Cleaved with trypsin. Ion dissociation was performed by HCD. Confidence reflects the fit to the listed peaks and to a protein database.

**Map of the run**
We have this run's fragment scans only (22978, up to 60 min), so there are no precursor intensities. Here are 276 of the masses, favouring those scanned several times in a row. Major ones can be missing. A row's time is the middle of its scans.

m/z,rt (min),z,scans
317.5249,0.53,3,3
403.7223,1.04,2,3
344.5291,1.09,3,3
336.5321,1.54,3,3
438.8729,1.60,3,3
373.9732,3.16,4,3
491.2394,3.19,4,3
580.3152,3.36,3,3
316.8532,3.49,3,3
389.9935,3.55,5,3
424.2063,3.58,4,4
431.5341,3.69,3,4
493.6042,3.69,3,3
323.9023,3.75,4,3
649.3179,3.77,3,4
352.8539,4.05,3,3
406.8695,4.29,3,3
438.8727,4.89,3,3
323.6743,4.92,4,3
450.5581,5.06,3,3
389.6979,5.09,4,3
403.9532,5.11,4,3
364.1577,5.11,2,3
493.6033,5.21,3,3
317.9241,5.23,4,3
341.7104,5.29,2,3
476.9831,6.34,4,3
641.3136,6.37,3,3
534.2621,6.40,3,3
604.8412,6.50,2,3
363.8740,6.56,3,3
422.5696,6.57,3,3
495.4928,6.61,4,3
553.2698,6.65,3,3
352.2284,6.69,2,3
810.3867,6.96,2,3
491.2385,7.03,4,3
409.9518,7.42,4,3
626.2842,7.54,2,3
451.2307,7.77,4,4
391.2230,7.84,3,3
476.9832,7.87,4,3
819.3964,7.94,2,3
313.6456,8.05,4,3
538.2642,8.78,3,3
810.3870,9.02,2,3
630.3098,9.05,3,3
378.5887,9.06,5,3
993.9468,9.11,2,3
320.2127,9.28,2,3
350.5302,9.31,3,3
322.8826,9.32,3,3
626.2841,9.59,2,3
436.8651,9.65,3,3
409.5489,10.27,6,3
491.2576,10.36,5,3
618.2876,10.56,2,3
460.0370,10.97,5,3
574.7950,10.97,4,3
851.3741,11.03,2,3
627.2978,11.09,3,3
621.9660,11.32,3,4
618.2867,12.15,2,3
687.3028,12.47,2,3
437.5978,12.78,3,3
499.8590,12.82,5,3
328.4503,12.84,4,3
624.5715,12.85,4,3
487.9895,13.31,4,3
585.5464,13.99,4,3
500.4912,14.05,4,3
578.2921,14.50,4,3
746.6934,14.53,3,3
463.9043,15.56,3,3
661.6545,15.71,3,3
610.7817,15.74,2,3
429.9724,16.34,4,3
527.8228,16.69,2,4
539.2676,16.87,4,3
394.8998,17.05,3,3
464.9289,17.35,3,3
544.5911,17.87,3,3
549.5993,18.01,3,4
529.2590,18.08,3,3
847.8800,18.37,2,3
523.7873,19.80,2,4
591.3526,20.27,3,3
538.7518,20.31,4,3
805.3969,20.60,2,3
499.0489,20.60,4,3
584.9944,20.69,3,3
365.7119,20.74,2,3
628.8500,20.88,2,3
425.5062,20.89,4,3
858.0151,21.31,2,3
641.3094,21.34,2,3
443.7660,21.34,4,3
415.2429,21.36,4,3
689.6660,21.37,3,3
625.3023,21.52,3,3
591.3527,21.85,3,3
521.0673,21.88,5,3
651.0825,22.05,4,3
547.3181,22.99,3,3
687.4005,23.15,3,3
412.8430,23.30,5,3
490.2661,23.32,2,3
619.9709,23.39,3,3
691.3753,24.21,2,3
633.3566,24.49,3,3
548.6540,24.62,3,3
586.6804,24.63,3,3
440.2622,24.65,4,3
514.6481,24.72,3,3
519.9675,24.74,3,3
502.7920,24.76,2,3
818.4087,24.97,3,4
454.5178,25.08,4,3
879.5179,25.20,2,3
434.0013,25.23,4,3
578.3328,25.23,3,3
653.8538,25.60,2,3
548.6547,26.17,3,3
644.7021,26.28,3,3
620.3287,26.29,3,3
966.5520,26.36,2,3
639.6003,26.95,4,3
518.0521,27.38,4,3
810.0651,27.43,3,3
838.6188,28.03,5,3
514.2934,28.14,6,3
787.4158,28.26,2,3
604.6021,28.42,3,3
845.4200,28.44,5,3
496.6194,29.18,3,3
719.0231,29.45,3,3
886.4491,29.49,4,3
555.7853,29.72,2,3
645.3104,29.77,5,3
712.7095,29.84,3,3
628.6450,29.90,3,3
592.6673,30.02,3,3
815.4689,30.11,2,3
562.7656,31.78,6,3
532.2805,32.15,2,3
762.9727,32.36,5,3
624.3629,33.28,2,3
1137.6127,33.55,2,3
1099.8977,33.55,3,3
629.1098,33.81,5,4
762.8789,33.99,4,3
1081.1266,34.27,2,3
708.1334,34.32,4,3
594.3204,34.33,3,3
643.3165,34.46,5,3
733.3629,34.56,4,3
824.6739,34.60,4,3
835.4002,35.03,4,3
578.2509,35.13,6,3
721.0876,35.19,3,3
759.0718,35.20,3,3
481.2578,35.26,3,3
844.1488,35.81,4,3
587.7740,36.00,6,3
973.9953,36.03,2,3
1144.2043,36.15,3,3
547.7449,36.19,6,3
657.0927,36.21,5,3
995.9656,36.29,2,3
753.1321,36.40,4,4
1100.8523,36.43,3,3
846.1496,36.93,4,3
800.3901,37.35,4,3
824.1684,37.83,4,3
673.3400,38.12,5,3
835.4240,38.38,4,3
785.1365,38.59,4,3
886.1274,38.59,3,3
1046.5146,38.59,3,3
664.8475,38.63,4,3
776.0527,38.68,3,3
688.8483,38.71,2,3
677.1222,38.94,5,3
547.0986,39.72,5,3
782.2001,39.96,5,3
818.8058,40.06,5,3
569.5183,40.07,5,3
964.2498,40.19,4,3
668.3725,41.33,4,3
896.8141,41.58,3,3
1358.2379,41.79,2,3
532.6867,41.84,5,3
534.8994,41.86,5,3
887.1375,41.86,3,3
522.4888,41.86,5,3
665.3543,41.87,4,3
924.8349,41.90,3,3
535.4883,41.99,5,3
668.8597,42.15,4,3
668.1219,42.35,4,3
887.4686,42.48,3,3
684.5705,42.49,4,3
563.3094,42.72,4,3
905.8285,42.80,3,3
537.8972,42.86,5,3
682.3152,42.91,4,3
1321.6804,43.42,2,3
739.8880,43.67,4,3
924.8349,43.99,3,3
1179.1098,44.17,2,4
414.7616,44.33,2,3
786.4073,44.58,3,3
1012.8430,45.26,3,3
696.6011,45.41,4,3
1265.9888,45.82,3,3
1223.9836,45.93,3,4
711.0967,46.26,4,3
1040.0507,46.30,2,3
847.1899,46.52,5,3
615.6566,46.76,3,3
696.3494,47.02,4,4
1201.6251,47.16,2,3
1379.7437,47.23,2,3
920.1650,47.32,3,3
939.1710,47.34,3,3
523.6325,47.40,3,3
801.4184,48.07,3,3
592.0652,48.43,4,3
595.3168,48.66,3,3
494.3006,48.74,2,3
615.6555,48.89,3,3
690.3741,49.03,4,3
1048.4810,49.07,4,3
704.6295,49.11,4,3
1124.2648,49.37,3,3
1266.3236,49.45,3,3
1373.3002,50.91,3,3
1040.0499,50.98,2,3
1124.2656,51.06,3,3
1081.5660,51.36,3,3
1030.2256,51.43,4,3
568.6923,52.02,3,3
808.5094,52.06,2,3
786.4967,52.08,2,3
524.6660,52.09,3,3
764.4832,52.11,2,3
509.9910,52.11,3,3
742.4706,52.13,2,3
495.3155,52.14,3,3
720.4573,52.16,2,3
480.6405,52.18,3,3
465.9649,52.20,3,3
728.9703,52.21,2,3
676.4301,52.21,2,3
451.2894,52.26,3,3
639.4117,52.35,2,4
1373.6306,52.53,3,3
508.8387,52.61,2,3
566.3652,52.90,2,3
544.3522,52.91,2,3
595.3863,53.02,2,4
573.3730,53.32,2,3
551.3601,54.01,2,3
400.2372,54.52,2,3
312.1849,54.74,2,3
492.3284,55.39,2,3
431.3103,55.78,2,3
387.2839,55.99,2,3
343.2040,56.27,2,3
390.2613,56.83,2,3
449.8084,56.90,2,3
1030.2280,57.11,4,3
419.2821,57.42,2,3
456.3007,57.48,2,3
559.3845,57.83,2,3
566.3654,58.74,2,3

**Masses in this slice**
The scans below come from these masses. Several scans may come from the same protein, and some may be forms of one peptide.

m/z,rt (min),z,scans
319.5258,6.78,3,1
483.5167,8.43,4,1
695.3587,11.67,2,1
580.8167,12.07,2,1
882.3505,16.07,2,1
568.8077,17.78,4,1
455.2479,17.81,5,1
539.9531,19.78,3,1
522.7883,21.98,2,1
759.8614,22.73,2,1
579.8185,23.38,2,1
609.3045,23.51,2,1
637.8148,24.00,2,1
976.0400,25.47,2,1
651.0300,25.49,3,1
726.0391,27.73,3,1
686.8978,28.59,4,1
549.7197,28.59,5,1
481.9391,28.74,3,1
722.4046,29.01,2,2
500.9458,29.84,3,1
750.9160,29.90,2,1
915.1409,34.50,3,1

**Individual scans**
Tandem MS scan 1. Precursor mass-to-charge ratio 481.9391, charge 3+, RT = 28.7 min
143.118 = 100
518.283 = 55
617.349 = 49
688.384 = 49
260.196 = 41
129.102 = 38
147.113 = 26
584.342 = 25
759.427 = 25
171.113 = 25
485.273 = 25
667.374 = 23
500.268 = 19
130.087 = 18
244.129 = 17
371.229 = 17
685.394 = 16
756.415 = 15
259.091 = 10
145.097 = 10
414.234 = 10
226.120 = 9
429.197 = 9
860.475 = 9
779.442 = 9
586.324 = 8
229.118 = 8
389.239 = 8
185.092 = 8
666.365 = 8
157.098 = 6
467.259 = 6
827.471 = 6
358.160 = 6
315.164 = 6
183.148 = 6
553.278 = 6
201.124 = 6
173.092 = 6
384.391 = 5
Candidates:
* GIDKAVTAAVEELK | 99%
Ion assignments:
y1-H2O	129.102
y1-NH3	130.087
a2	143.118
internal TA-CO	145.097
y1	147.113
b2	171.113
internal TA	173.092
internal VT	201.124
internal ID	229.118
internal DK	244.129
internal EE	259.091
y2	260.196
internal DKA	315.164
internal VEE	358.160
y3-H2O	371.229
y3	389.239
b4	414.234
internal AVEE	429.197
b5-H2O	467.259
b5	485.273
y4-H2O	500.268
y4	518.283
b6	584.342
y5	617.349
b7-H2O	667.374
b7	685.394
y6	688.384
b8	756.415
y7	759.427
b9	827.471
y8	860.475

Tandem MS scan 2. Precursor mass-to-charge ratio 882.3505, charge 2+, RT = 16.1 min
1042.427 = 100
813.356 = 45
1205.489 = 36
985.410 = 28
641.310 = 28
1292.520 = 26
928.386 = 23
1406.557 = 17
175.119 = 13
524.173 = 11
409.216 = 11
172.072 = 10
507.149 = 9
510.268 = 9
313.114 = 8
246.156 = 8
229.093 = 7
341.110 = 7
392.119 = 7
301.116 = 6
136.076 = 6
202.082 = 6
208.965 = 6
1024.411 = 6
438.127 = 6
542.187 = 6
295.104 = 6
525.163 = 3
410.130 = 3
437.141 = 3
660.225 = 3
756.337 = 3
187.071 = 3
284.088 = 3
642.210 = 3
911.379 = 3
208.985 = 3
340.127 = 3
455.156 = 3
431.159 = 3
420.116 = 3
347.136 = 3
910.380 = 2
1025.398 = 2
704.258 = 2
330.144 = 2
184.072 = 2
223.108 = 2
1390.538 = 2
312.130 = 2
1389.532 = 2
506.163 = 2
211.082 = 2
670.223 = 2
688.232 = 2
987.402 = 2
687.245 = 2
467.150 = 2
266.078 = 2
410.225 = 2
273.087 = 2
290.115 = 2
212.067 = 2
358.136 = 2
Candidates:
* GNGENSYGGN[+0.9840]GDMTYAR | 99%
Ion assignments:
Y immonium	136.076
b2	172.072
y1	175.119
internal NS-H2O	184.072
internal GE	187.071
internal NS	202.082
b3-H2O	211.082
b3-NH3	212.067
b3	229.093
y2	246.156
internal NGE	301.116
a4	330.144
b4-H2O	340.127
b4-NH3	341.110
b4	358.136
y3	409.216
b5-NH3	455.156
y4	510.268
b6-NH3	542.187
y5	641.310
b7-H2O	704.258
y6	756.337
y7	813.356
y8-H2O	910.380
y8-H2O isotope	911.379
y8	928.386
y9	985.410
y10-H2O	1024.411
y10-NH3	1025.398
y10	1042.427
y11	1205.489
y12	1292.520
y13-NH3	1389.532
y13-NH3 isotope	1390.538
y13	1406.557

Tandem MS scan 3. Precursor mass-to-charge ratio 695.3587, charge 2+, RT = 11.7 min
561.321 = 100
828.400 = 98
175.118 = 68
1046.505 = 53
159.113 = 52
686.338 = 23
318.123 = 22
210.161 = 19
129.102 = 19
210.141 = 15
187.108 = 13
Candidates:
* SVRGGAQGDLLC[+57.0215]R via the M+1 peak | 90%
Ion assignments:
a2	159.113
y1	175.118
b2	187.108
y2-NH3	318.123
y4	561.321
parent-NH3++	686.338
b9	828.400
y10	1046.505

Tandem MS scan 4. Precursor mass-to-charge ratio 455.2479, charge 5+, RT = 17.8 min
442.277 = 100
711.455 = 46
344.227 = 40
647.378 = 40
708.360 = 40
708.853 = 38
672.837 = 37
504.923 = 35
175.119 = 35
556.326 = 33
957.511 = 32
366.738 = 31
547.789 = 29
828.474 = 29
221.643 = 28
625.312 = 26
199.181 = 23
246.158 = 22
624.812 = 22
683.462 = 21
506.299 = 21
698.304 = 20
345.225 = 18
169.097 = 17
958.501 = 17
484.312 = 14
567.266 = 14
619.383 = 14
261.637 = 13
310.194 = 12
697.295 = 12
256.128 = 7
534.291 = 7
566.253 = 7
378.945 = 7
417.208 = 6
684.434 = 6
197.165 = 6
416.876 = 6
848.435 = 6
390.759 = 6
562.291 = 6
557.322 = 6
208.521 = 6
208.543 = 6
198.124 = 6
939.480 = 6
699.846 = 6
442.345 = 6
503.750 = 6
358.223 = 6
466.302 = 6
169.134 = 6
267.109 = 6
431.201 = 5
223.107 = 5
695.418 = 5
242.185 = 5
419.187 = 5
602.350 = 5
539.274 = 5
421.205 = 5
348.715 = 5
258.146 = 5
Candidates:
* LLKEYLPASYHEGSKNPVAR | 99%
Ion assignments:
internal PA	169.097
b3-H2O++	169.134
y1	175.119
a2	199.181
y4++	221.643
internal LK	242.185
y2	246.158
internal PAS	256.128
internal KE	258.146
internal HE	267.109
y3	345.225
y4	442.277
b4-H2O	466.302
b4	484.312
y14+++	504.923
internal LKEY	534.291
y10-NH3++	539.274
y10++	547.789
y5	556.326
a5	619.383
b5	647.378
y12++	672.837
y13-NH3++	699.846
y13++	708.360
y8	828.474
y9	957.511

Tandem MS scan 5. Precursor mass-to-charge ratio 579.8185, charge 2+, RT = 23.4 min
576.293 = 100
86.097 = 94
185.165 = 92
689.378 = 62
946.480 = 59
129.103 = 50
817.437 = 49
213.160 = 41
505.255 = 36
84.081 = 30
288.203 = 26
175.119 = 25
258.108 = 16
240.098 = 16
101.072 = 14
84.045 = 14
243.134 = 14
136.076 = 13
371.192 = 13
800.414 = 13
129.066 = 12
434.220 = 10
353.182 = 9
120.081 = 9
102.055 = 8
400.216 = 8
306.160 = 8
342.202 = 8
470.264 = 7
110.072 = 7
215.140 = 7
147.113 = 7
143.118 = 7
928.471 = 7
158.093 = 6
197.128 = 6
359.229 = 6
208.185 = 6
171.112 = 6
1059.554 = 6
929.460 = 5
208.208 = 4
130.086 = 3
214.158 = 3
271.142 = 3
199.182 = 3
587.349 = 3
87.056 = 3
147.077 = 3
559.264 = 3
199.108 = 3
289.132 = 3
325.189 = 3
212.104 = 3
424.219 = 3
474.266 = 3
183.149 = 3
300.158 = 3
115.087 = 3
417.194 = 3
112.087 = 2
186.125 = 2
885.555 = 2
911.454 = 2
Candidates:
* VLEQIAAQMR | 99%
Ion assignments:
E-H2O immonium	84.045
L/I immonium	86.097
Q immonium	101.072
E immonium	102.055
R-NH3 immonium	112.087
y1-NH3	158.093
y1	175.119
a2	185.165
b2	213.160
internal LE-CO	215.140
internal EQ-H2O	240.098
internal LE	243.134
internal EQ	258.108
internal AAQ	271.142
y2-NH3	289.132
y2	306.160
b3	342.202
internal LEQ-H2O	353.182
internal LEQ	371.192
y3-NH3	417.194
y3	434.220
b4	470.264
y4	505.255
y5-NH3	559.264
y5	576.293
y6	689.378
y7-NH3	800.414
y7	817.437
y8-H2O	928.471
y8-NH3	929.460
y8	946.480

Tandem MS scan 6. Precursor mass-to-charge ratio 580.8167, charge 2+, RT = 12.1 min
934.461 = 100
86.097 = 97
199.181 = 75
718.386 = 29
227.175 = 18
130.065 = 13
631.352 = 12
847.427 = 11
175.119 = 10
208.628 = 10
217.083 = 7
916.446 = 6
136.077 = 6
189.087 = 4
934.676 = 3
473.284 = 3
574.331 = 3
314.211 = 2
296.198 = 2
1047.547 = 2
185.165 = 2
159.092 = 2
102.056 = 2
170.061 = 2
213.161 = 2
Candidates:
* IISESGTAAGVR | 99%
Ion assignments:
L/I immonium	86.097
E immonium	102.056
y1	175.119
internal SE-CO	189.087
a2	199.181
internal SE	217.083
b2	227.175
b3-H2O	296.198
b3	314.211
y5	473.284
y6	574.331
y7	631.352
y8	718.386
y9	847.427
y10-H2O	916.446
y10	934.461
y11	1047.547

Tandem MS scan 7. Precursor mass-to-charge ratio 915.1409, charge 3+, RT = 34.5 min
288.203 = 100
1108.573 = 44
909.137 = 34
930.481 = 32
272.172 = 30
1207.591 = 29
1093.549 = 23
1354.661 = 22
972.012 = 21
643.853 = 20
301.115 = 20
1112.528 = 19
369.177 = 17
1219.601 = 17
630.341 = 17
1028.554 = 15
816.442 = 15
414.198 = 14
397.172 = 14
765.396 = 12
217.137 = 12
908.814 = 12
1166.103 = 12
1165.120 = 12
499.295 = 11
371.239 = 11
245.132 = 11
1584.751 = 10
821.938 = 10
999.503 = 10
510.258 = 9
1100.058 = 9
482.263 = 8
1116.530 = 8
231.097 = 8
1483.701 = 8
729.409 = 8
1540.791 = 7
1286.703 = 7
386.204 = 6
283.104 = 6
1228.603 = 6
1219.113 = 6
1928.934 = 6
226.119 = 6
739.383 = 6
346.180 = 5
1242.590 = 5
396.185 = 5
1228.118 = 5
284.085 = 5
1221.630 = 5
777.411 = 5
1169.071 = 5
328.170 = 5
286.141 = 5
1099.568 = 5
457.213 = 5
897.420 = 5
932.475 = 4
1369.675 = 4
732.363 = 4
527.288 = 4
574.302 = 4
Candidates:
* QGDLIC[+57.0215]LDGKLGADGNALFRQPDLR via the M+1 peak | 90%
Ion assignments:
internal QP	226.119
b3-H2O	283.104
b3-NH3	284.085
internal GDL	286.141
y2	288.203
b3	301.115
y3-NH3	386.204
b4-H2O	396.185
b4-NH3	397.172
b4	414.198
b5-NH3	510.258
b5	527.288
y11++	643.853
y14++	765.396
y15++	821.938
b8-H2O	897.420
parent-H2O+++	908.814
parent-NH3+++	909.137
y18++	972.012
y19++	1028.554
y20-H2O++	1099.568
y20-NH3++	1100.058
y20++	1108.573
y21++	1165.120
b23-H2O++	1219.113
b23-NH3++	1219.601
b23++	1228.118
y11	1286.703

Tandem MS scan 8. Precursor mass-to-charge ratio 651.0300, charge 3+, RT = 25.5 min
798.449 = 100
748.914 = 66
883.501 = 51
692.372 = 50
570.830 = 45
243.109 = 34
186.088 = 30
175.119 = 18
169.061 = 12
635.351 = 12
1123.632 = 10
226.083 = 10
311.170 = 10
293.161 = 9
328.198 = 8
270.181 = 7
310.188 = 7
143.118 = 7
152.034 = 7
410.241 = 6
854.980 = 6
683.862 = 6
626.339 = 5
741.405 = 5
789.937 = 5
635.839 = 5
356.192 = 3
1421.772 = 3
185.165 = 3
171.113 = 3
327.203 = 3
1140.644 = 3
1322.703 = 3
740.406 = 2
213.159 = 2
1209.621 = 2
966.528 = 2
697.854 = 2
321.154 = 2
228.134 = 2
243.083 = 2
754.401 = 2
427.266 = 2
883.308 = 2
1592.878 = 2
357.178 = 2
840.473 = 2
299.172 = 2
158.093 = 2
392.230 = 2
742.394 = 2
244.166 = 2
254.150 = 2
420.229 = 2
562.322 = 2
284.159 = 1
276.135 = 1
Candidates:
* GQGIVLNEPSVVAIRQDR | 90%
Ion assignments:
internal GI-CO	143.118
a2	158.093
b2-NH3	169.061
internal GI	171.113
y1	175.119
internal IV-CO	185.165
b2	186.088
internal IV	213.159
b3-NH3	226.083
internal LN	228.134
b3	243.109
internal GIV	270.181
internal PSV	284.159
internal QGI	299.172
internal VLN	327.203
a4	328.198
b4	356.192
internal LNE	357.178
y10++	570.830
y11-H2O++	626.339
y11++	635.351
y12-NH3++	683.862
y12++	692.372
y6-NH3	741.405
y13++	748.914
y14-NH3++	789.937
y14++	798.449
y7-NH3	840.473
y16++	883.501
y10-NH3	1123.632
y10	1140.644

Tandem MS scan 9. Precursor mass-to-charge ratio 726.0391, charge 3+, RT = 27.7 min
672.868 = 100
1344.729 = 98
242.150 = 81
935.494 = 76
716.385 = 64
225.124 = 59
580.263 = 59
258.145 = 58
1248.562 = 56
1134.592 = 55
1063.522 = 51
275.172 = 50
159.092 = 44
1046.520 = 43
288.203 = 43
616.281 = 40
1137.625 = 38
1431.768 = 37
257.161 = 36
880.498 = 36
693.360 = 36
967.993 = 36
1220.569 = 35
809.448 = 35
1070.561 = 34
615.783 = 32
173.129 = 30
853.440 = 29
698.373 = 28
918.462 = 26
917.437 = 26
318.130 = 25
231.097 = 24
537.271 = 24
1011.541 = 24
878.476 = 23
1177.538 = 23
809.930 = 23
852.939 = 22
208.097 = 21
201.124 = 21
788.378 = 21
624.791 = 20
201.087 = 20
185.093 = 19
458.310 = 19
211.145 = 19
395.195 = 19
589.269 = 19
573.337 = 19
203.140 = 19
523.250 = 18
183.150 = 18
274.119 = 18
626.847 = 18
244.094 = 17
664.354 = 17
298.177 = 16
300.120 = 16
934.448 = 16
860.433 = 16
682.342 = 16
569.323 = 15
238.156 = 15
Candidates:
* IQTESWSPLAQGGKGVFDQK | 99%
Ion assignments:
W immonium	159.092
internal PL-CO	183.150
internal SP	185.093
internal PL	211.145
b2-NH3	225.124
internal TE	231.097
b2	242.150
internal DQ	244.094
y2-H2O	257.161
y2-NH3	258.145
internal SW	274.119
y2	275.172
internal SPL	298.177
internal TES-H2O	300.120
internal TES	318.130
y4	537.271
y13-NH3++	664.354
y13++	672.868
y6	693.360
y14++	716.385
y16++	852.939
y16++ isotope	853.440
y8	878.476
y9-NH3	918.462
y9	935.494
y18++	967.993
y10-NH3	1046.520
y11	1134.592
y13	1344.729
y14	1431.768

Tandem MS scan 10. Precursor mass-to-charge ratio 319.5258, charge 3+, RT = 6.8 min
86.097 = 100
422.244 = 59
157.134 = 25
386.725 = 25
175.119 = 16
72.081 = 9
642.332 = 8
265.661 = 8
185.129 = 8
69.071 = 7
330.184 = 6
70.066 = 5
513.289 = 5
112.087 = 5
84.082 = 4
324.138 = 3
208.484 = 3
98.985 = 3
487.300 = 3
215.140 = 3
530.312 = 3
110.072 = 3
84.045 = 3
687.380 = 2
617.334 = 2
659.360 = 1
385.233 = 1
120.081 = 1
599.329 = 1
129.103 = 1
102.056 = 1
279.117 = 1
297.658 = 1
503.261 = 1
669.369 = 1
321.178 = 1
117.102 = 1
Candidates:
* IAIEQARR | 99%
Ion assignments:
E-H2O immonium	84.045
L/I immonium	86.097
E immonium	102.056
R-NH3 immonium	112.087
a2	157.134
y1	175.119
b2	185.129
y4++	265.661
y5-H2O++	321.178
y5++	330.184
y3-NH3	385.233
y6++	386.725
y7++	422.244
y4-NH3	513.289
y4	530.312
y5-NH3	642.332
y5	659.360

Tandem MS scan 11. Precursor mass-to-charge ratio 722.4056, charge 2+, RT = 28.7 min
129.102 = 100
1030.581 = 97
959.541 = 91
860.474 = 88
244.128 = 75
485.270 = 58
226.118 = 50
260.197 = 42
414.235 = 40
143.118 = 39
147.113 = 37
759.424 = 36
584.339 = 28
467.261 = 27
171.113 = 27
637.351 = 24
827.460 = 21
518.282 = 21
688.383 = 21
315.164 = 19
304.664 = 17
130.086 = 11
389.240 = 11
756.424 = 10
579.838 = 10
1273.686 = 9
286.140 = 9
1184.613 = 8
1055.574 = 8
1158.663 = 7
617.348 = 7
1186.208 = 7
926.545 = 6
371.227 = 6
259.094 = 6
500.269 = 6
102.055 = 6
Same neutral mass as scan 1, at another charge and at about the same time. The peaks in common include that scan's y1, y2, y3, y4, y5, y6, y7 and y8.
Candidates:
* GIDKAVTAAVEELK | 99%
Ion assignments:
E immonium	102.055
y1-H2O	129.102
y1-NH3	130.086
a2	143.118
y1	147.113
b2	171.113
internal DK	244.128
internal EE	259.094
y2	260.197
b3	286.140
internal DKA	315.164
y3-H2O	371.227
y3	389.240
b4	414.235
b5-H2O	467.261
b5	485.270
y4-H2O	500.269
y4	518.282
y11++	579.838
b6	584.339
y5	617.348
y12++	637.351
y6	688.383
b8	756.424
y7	759.424
b9	827.460
y8	860.474
y9	959.541
y10	1030.581
b11	1055.574
y11	1158.663
b12	1184.613
y12	1273.686

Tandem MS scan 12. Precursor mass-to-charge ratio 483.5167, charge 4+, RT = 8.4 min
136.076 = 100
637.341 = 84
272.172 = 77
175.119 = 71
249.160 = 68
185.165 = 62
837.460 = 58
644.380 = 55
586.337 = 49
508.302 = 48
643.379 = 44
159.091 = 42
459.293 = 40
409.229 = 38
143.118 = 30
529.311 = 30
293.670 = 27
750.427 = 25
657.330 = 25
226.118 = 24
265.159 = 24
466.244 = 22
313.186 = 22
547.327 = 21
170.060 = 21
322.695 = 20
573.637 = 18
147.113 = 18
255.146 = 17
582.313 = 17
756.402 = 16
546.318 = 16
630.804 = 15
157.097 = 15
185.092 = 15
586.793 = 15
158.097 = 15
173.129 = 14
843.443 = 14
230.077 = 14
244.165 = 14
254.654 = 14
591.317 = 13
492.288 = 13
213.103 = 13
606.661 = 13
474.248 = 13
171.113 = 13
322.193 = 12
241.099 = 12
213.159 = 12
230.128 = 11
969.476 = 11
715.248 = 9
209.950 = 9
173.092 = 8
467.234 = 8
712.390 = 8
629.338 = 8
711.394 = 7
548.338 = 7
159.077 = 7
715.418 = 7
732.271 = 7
Candidates:
* IVNKREEPQSIEVHPR | 99%
Ion assignments:
y1	175.119
a2	185.165
b2	213.159
y4++	254.654
y2-NH3	255.146
y2	272.172
y3	409.229
y4	508.302
y14+++	573.637
b10-H2O++	582.313
b10++	591.317
y15+++	606.661
y5	637.341
b12++	712.390
y6	750.427
y7	837.460

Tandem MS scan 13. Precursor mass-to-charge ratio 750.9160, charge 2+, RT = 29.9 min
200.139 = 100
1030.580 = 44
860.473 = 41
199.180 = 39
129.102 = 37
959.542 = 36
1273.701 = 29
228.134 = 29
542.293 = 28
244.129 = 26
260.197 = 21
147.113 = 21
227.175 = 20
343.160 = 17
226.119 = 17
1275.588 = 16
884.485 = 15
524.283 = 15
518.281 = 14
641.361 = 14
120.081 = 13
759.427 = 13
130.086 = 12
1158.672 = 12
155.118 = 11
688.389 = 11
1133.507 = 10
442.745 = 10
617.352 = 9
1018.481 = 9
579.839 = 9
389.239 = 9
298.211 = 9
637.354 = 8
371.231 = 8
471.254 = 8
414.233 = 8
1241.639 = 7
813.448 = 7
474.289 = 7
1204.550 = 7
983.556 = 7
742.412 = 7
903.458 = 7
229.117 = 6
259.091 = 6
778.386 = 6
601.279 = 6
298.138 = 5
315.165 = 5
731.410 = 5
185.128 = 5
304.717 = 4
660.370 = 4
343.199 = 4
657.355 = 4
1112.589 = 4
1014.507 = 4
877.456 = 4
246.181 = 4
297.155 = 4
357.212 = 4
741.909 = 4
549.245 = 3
Compared with scan 11, the neutral mass is about 57.02 Da heavier. The peaks in common include that scan's y7, y8, y9, y10, y11, y11++, y12 and y12++. Moved by the same mass: scan 11's b2 to 228.134, b3 to 343.160, b4 to 471.254, b5 to 542.293, b6 to 641.361.
Candidates:
* [+57.0215]-GIDKAVTAAVEELK | 65%
Ion assignments:
y1-H2O	129.102
y1-NH3	130.086
y1	147.113
a2	200.139
b2	228.134
internal ID	229.117
internal DK	244.129
internal EE	259.091
y2	260.197
a3	315.165
b3	343.160
internal AVTA	343.199
internal IDK	357.212
y3-H2O	371.231
y3	389.239
internal DKAV	414.233
b9++	442.745
b4	471.254
y4	518.281
b5-H2O	524.283
b5	542.293
y11++	579.839
y5	617.352
y12++	637.354
b6	641.361
y6	688.389
parent-H2O++	741.909
b7	742.412
y7	759.427
b8	813.448
y8	860.473
b9	884.485
y9	959.542
b10	983.556
y10	1030.580
b11	1112.589
y11	1158.672
b12	1241.639
y12	1273.701

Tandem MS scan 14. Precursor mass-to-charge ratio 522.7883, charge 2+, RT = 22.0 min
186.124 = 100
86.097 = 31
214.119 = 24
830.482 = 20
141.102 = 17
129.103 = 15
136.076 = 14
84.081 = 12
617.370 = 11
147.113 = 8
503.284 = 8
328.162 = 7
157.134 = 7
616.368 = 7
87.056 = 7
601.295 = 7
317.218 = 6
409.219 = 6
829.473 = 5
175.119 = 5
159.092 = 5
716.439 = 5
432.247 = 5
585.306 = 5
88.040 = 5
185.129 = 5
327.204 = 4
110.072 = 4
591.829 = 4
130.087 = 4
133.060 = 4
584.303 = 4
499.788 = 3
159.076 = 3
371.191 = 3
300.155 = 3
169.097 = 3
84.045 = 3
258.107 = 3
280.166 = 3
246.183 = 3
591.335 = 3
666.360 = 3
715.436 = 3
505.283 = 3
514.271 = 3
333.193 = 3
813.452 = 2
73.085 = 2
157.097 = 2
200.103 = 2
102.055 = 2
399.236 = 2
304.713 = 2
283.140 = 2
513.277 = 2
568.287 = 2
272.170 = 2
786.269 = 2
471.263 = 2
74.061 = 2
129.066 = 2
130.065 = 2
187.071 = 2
Candidates:
* [+43.0058]-LGIAQGDTVK | 30%
Ion assignments:
T immonium	74.061
Q-NH3 immonium	84.045
K-NH3 immonium	84.081
L/I immonium	86.097
D immonium	88.040
a1	129.103
y1-NH3	130.087
y1	147.113
b1	157.097
internal IA-CO	157.134
internal IA	185.129
a2	186.124
internal AQ	200.103
b2	214.119
y2	246.183
b3	327.204
parent-NH3++	514.271
y8-H2O	813.452

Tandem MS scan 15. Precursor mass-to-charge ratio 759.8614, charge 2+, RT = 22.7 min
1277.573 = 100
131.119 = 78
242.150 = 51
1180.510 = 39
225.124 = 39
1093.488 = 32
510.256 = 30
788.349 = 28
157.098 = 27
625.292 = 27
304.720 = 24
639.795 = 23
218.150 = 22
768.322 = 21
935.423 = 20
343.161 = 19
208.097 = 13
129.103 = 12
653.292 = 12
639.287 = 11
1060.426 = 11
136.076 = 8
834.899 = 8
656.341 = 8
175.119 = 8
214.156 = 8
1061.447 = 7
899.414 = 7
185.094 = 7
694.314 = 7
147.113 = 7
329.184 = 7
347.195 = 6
Candidates:
* IQPSGTFYDYEAK | 99%
Ion assignments:
y1-H2O	129.103
Y immonium	136.076
y1	147.113
internal PS-CO	157.098
internal PS	185.094
a2	214.156
y2	218.150
b2-NH3	225.124
b2	242.150
y3-H2O	329.184
internal PSGT	343.161
y3	347.195
y4	510.256
y5	625.292
y11++	639.287
internal PSGTFY	653.292
y12-H2O++	694.314
y6	788.349
y7	935.423
y9	1093.488
y10	1180.510
y11	1277.573

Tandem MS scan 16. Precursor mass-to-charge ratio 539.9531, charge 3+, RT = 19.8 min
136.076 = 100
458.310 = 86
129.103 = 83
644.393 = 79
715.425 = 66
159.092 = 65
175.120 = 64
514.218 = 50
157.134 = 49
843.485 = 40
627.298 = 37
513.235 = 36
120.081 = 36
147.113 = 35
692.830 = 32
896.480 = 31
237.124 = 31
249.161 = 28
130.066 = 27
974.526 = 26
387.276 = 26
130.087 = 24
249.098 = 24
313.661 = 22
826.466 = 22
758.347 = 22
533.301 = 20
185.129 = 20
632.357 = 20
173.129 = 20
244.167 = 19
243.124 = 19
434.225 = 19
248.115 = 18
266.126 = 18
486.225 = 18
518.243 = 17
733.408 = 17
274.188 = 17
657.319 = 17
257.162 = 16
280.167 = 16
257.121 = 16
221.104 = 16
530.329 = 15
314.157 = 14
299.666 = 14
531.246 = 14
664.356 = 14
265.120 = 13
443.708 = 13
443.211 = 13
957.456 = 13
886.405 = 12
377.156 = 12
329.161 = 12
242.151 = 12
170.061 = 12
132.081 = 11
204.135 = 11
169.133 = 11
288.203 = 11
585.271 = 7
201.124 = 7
Candidates:
* QHQHLMQAWAIVR | 99%
Ion assignments:
internal AI-CO	157.134
W immonium	159.092
y1	175.120
internal AI	185.129
b2-H2O	248.115
b2-NH3	249.098
b4-H2O++	257.121
y2-NH3	257.162
b2	266.126
y2	274.188
b5-H2O++	313.661
b5-NH3++	314.157
internal AWA	329.161
b3-NH3	377.156
y3	387.276
b7-H2O++	443.211
b7-NH3++	443.708
y4	458.310
b4-H2O	513.235
b4-NH3	514.218
b4	531.246
b5-NH3	627.298
y5	644.393
y6	715.425
b6-NH3	758.347
y7-NH3	826.466
y7	843.485
b7-NH3	886.405
y8	974.526

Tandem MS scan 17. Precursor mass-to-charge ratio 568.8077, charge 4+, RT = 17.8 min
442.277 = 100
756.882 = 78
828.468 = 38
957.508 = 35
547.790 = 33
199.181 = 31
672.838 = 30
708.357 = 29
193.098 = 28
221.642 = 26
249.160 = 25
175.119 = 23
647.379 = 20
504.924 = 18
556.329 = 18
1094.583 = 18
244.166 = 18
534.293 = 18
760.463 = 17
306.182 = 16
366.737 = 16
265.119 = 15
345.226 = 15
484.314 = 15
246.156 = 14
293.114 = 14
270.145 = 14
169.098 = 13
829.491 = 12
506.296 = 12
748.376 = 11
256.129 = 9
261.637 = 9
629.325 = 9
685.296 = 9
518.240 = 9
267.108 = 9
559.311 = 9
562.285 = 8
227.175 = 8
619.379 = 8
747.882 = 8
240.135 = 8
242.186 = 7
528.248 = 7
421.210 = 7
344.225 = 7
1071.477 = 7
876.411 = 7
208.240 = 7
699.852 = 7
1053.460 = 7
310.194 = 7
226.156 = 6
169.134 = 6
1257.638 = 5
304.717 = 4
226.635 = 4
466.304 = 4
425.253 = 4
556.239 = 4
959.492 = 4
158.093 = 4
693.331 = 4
Same neutral mass as scan 4, in a different charge state and at about the same time. Recurring here: scan 4's y4++, y5, y8, y9, y10++, y12++, y13++ and y14+++.
Candidates:
* LLKEYLPASYHEGSKNPVAR | 99%
Ion assignments:
y1-NH3	158.093
internal PA	169.098
b3-H2O++	169.134
y1	175.119
a2	199.181
y4++	221.642
b2	227.175
internal LK	242.186
y2	246.156
internal PAS	256.129
internal EY-CO	265.119
internal HE	267.108
internal EY	293.114
y3	345.226
internal KEY	421.210
y4-NH3	425.253
y4	442.277
b4-H2O	466.304
b4	484.314
y14+++	504.924
internal LKEY	534.293
y10++	547.790
y5	556.329
a5	619.379
y11++	629.325
b5	647.379
y12++	672.838
internal PASYHE	685.296
y13-NH3++	699.852
y13++	708.357
y14-H2O++	747.882
y14-NH3++	748.376
y14++	756.882
b6	760.463
y8	828.468
y9	957.508
y10	1094.583
y11	1257.638

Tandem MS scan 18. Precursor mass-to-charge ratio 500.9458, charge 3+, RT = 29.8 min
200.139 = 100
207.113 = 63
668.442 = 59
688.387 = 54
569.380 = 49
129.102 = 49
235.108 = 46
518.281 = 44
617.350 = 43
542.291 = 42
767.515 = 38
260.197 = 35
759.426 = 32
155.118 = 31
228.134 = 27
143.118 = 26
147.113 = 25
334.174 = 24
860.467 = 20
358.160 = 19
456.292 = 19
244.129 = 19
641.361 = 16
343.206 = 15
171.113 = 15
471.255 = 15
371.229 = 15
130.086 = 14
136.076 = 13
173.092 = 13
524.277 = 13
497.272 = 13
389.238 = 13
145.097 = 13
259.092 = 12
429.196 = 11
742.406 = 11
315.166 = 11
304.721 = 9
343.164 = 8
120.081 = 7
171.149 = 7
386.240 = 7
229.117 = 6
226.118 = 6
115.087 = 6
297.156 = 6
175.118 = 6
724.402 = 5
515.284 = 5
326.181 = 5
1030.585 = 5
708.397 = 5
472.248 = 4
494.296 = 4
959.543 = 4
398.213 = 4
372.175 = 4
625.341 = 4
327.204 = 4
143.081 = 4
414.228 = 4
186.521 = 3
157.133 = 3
Against scan 11, this peptide measures about 57.02 Da heavier. Shared peaks include that scan's y3, y4, y5, y6, y7, y8, y9 and y10. Moved by the same mass: that scan's b2 to 228.134, b3 to 343.164, b4 to 471.255, b5 to 542.291, b6 to 641.361.
Candidates:
* [+57.0215]-GIDKAVTAAVEELK | 70%
Ion assignments:
internal AA-CO	115.087
y1-H2O	129.102
y1-NH3	130.086
internal AA	143.081
internal AV-CO	143.118
internal TA-CO	145.097
y1	147.113
internal AV	171.113
internal TA	173.092
a2	200.139
b2	228.134
internal ID	229.117
internal DK	244.129
internal EE	259.092
y2	260.197
a3	315.166
b3	343.164
internal VEE	358.160
y3-H2O	371.229
internal EEL	372.175
y3	389.238
internal AVEE	429.196
b4	471.255
y4	518.281
b5-H2O	524.277
b5	542.291
y5	617.350
b6	641.361
y6	688.387
b7-H2O	724.402
b7	742.406
y7	759.426
y8	860.467
y9	959.543
y10	1030.585

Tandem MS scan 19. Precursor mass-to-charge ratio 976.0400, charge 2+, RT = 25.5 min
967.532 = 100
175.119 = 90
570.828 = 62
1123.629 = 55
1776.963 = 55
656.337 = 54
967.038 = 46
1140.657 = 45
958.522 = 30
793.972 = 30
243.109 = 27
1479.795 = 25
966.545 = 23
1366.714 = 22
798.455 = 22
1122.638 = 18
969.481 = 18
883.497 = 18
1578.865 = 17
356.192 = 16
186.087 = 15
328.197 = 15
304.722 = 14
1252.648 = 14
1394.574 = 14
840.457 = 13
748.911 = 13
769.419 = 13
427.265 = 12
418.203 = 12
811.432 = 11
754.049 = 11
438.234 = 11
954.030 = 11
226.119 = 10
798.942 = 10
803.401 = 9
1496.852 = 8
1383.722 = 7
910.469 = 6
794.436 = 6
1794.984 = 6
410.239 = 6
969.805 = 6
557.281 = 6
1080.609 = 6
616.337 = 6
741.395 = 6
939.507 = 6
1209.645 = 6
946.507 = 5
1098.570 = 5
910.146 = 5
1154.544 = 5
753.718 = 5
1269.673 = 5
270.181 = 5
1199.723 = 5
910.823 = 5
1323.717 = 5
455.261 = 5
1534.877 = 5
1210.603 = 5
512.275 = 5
The same neutral mass as scan 8, in a different charge state and at about the same time. Recurring here: that scan's b3, b4, y1, y10, y10++, y13++, y14++ and y16++.
Candidates:
* GQGIVLNEPSVVAIRQDR | 99%
Ion assignments:
y1	175.119
b2	186.087
b3	243.109
internal GIV	270.181
a4	328.197
b4	356.192
y3	418.203
a5	427.265
b5-NH3	438.234
b5	455.261
y4-NH3	557.281
y10++	570.828
y6-NH3	741.395
y13++	748.911
y14++	798.455
b8	811.432
y16++	883.497
parent-H2O++	967.038
parent-NH3++	967.532
y10-H2O	1122.638
y10-NH3	1123.629
y10	1140.657
y12-NH3	1366.714
y12	1383.722
y13-NH3	1479.795
y14-NH3	1578.865
b17	1776.963

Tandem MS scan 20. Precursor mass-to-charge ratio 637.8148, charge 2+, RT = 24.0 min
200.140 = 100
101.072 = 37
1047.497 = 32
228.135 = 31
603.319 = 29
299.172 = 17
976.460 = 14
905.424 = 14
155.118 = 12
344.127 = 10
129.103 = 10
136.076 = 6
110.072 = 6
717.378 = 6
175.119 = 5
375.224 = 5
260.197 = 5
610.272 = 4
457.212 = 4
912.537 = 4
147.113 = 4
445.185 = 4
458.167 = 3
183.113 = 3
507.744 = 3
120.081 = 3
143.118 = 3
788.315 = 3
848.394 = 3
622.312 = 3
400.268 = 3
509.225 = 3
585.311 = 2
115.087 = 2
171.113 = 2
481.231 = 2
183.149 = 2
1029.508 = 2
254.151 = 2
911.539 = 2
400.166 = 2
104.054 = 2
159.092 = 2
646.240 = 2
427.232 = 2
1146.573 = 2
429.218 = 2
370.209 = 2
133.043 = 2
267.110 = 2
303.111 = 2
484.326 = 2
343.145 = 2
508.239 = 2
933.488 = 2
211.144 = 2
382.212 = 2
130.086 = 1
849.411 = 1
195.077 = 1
Candidates:
* [+57.0215]-AVAAGMNPMDLK | 85%
Ion assignments:
a1	101.072
M immonium	104.054
y1-H2O	129.103
y1-NH3	130.086
internal VA-CO	143.118
y1	147.113
internal VA	171.113
a2	200.140
b2	228.135
y2	260.197
b3	299.172
internal GMN	303.111
internal MNP	343.145
internal PMD	344.127
b4	370.209
y3	375.224
internal GMNP	400.166
b5	427.232
internal PMDL	457.212
y5-H2O	585.311
y5	603.319
y7	848.394
y8	905.424
y9	976.460
y10	1047.497
y11	1146.573

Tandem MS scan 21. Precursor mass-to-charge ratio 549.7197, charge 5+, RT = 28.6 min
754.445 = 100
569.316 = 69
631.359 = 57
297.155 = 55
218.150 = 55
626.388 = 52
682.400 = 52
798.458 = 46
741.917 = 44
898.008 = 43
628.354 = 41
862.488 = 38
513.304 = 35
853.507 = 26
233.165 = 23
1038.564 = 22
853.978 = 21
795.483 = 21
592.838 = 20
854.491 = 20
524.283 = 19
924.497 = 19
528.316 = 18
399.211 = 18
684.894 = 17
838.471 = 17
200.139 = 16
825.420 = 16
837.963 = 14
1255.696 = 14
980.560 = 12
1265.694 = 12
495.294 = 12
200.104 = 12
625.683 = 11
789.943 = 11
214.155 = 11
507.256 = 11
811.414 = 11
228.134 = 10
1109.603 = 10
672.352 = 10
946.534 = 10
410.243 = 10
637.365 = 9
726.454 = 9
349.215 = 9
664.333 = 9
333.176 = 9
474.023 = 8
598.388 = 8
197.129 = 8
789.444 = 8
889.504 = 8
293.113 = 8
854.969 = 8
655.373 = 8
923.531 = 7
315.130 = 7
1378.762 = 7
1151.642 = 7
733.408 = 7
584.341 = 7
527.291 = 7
Candidates:
* KVVADIAGVPAQINIAEVRKPELDAK | 99%
Ion assignments:
internal VP	197.129
internal AQ	200.104
y2-H2O	200.139
y2	218.150
internal IN	228.134
internal PAQ	297.155
y3	333.176
b7++	349.215
internal PAQI	410.243
b5-H2O	495.294
b5	513.304
internal PAQIN	524.283
y9++	528.316
y10++	592.838
a6	598.388
b6	626.388
y11++	628.354
y17+++	631.359
internal PAQINI	637.365
y6	672.352
y12++	684.894
a8	726.454
y13-NH3++	733.408
y13++	741.917
b8	754.445
y14-NH3++	789.943
y14++	798.458
b9	853.507
y15-NH3++	853.978
y15++	862.488
y16++	898.008
y17++	946.534
y11	1255.696

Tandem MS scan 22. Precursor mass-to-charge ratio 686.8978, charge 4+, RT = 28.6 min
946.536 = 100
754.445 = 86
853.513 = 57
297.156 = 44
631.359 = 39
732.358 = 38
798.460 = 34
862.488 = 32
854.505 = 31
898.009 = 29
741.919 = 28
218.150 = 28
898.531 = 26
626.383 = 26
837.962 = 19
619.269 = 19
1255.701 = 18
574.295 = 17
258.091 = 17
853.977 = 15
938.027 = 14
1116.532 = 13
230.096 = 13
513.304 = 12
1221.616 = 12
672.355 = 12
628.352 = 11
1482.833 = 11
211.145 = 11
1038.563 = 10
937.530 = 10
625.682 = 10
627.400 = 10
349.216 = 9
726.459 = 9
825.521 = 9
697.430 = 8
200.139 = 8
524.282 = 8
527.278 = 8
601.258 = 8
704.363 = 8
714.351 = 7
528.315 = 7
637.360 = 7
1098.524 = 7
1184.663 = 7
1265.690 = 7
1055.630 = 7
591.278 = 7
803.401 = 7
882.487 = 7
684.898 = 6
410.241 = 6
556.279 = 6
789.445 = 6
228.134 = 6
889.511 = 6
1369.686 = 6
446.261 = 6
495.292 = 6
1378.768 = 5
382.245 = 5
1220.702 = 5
The same neutral mass as scan 21, at another charge and at about the same time. Shared peaks include that scan's y11++, y12++, y13++, y14++, y15++, y16++, y17++ and y17+++.
Candidates:
* KVVADIAGVPAQINIAEVRKPELDAK | 99%
Ion assignments:
y2-H2O	200.139
b2-NH3	211.145
y2	218.150
internal IN	228.134
internal PAQ	297.156
b7++	349.216
internal PAQI	410.241
y4	446.261
b5-H2O	495.292
b5	513.304
internal PAQIN	524.282
y9++	528.315
b6	626.383
y11++	628.352
y17+++	631.359
y6	672.355
y12++	684.898
b7	697.430
y13++	741.919
b8	754.445
y14++	798.460
a9	825.521
b9	853.513
y15-NH3++	853.977
y15++	862.488
y16++	898.009
y17-H2O++	937.530
y17-NH3++	938.027
y17++	946.536
y9	1055.630
y10	1184.663
y11	1255.701
y13	1482.833

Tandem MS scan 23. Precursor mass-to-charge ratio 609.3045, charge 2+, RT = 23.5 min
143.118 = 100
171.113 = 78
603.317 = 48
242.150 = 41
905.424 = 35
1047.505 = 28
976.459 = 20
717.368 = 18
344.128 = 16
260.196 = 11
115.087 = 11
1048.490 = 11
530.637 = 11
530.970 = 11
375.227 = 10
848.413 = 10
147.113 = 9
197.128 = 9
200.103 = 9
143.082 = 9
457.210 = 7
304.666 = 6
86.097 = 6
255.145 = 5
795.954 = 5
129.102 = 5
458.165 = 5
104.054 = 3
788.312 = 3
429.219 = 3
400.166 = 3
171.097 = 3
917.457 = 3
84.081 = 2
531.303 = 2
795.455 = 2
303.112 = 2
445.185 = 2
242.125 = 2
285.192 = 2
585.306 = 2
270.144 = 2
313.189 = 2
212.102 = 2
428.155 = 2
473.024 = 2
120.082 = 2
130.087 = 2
Against scan 20, this peptide measures about 57.02 Da lighter. Shared peaks include scan 20's y1, y2, y3, y5, y7, y8, y9 and y10. Moved by the same mass: scan 20's b2 to 171.113, b3 to 242.150, b4 to 313.189.
Candidates:
* AVAAGMNPMDLK | 99%
Ion assignments:
K-NH3 immonium	84.081
L/I immonium	86.097
M immonium	104.054
internal AA-CO	115.087
y1-H2O	129.102
y1-NH3	130.087
internal AA	143.082
a2	143.118
y1	147.113
b2	171.113
internal AAG	200.103
internal NP	212.102
b3	242.150
y2	260.196
a4	285.192
internal GMN	303.112
b4	313.189
internal PMD	344.128
y3	375.227
internal GMNP	400.166
internal PMDL	457.210
y5-H2O	585.306
y5	603.317
y6	717.368
y7	848.413
y8	905.424
y9	976.459
y10	1047.505

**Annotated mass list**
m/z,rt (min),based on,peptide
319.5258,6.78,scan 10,IAIEQARR
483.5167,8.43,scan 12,IVNKREEPQSIEVHPR
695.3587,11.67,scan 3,SVRGGAQGDLLC[+57.0215]R via the M+1 peak
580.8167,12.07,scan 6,IISESGTAAGVR
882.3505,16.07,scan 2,GNGENSYGGN[+0.9840]GDMTYAR
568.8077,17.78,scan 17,LLKEYLPASYHEGSKNPVAR
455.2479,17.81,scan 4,LLKEYLPASYHEGSKNPVAR
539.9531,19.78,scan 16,QHQHLMQAWAIVR
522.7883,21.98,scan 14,[+43.0058]-LGIAQGDTVK (only a guess)
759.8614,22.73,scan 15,IQPSGTFYDYEAK
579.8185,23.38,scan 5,VLEQIAAQMR
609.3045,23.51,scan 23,AVAAGMNPMDLK
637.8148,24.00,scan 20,[+57.0215]-AVAAGMNPMDLK
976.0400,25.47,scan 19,GQGIVLNEPSVVAIRQDR
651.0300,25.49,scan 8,GQGIVLNEPSVVAIRQDR
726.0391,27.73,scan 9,IQTESWSPLAQGGKGVFDQK
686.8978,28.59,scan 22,KVVADIAGVPAQINIAEVRKPELDAK
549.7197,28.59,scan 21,KVVADIAGVPAQINIAEVRKPELDAK
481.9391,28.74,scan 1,GIDKAVTAAVEELK
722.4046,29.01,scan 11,GIDKAVTAAVEELK
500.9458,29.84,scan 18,[+57.0215]-GIDKAVTAAVEELK (uncertain)
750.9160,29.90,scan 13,[+57.0215]-GIDKAVTAAVEELK (uncertain)
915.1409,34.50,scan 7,QGDLIC[+57.0215]LDGKLGADGNALFRQPDLR via the M+1 peak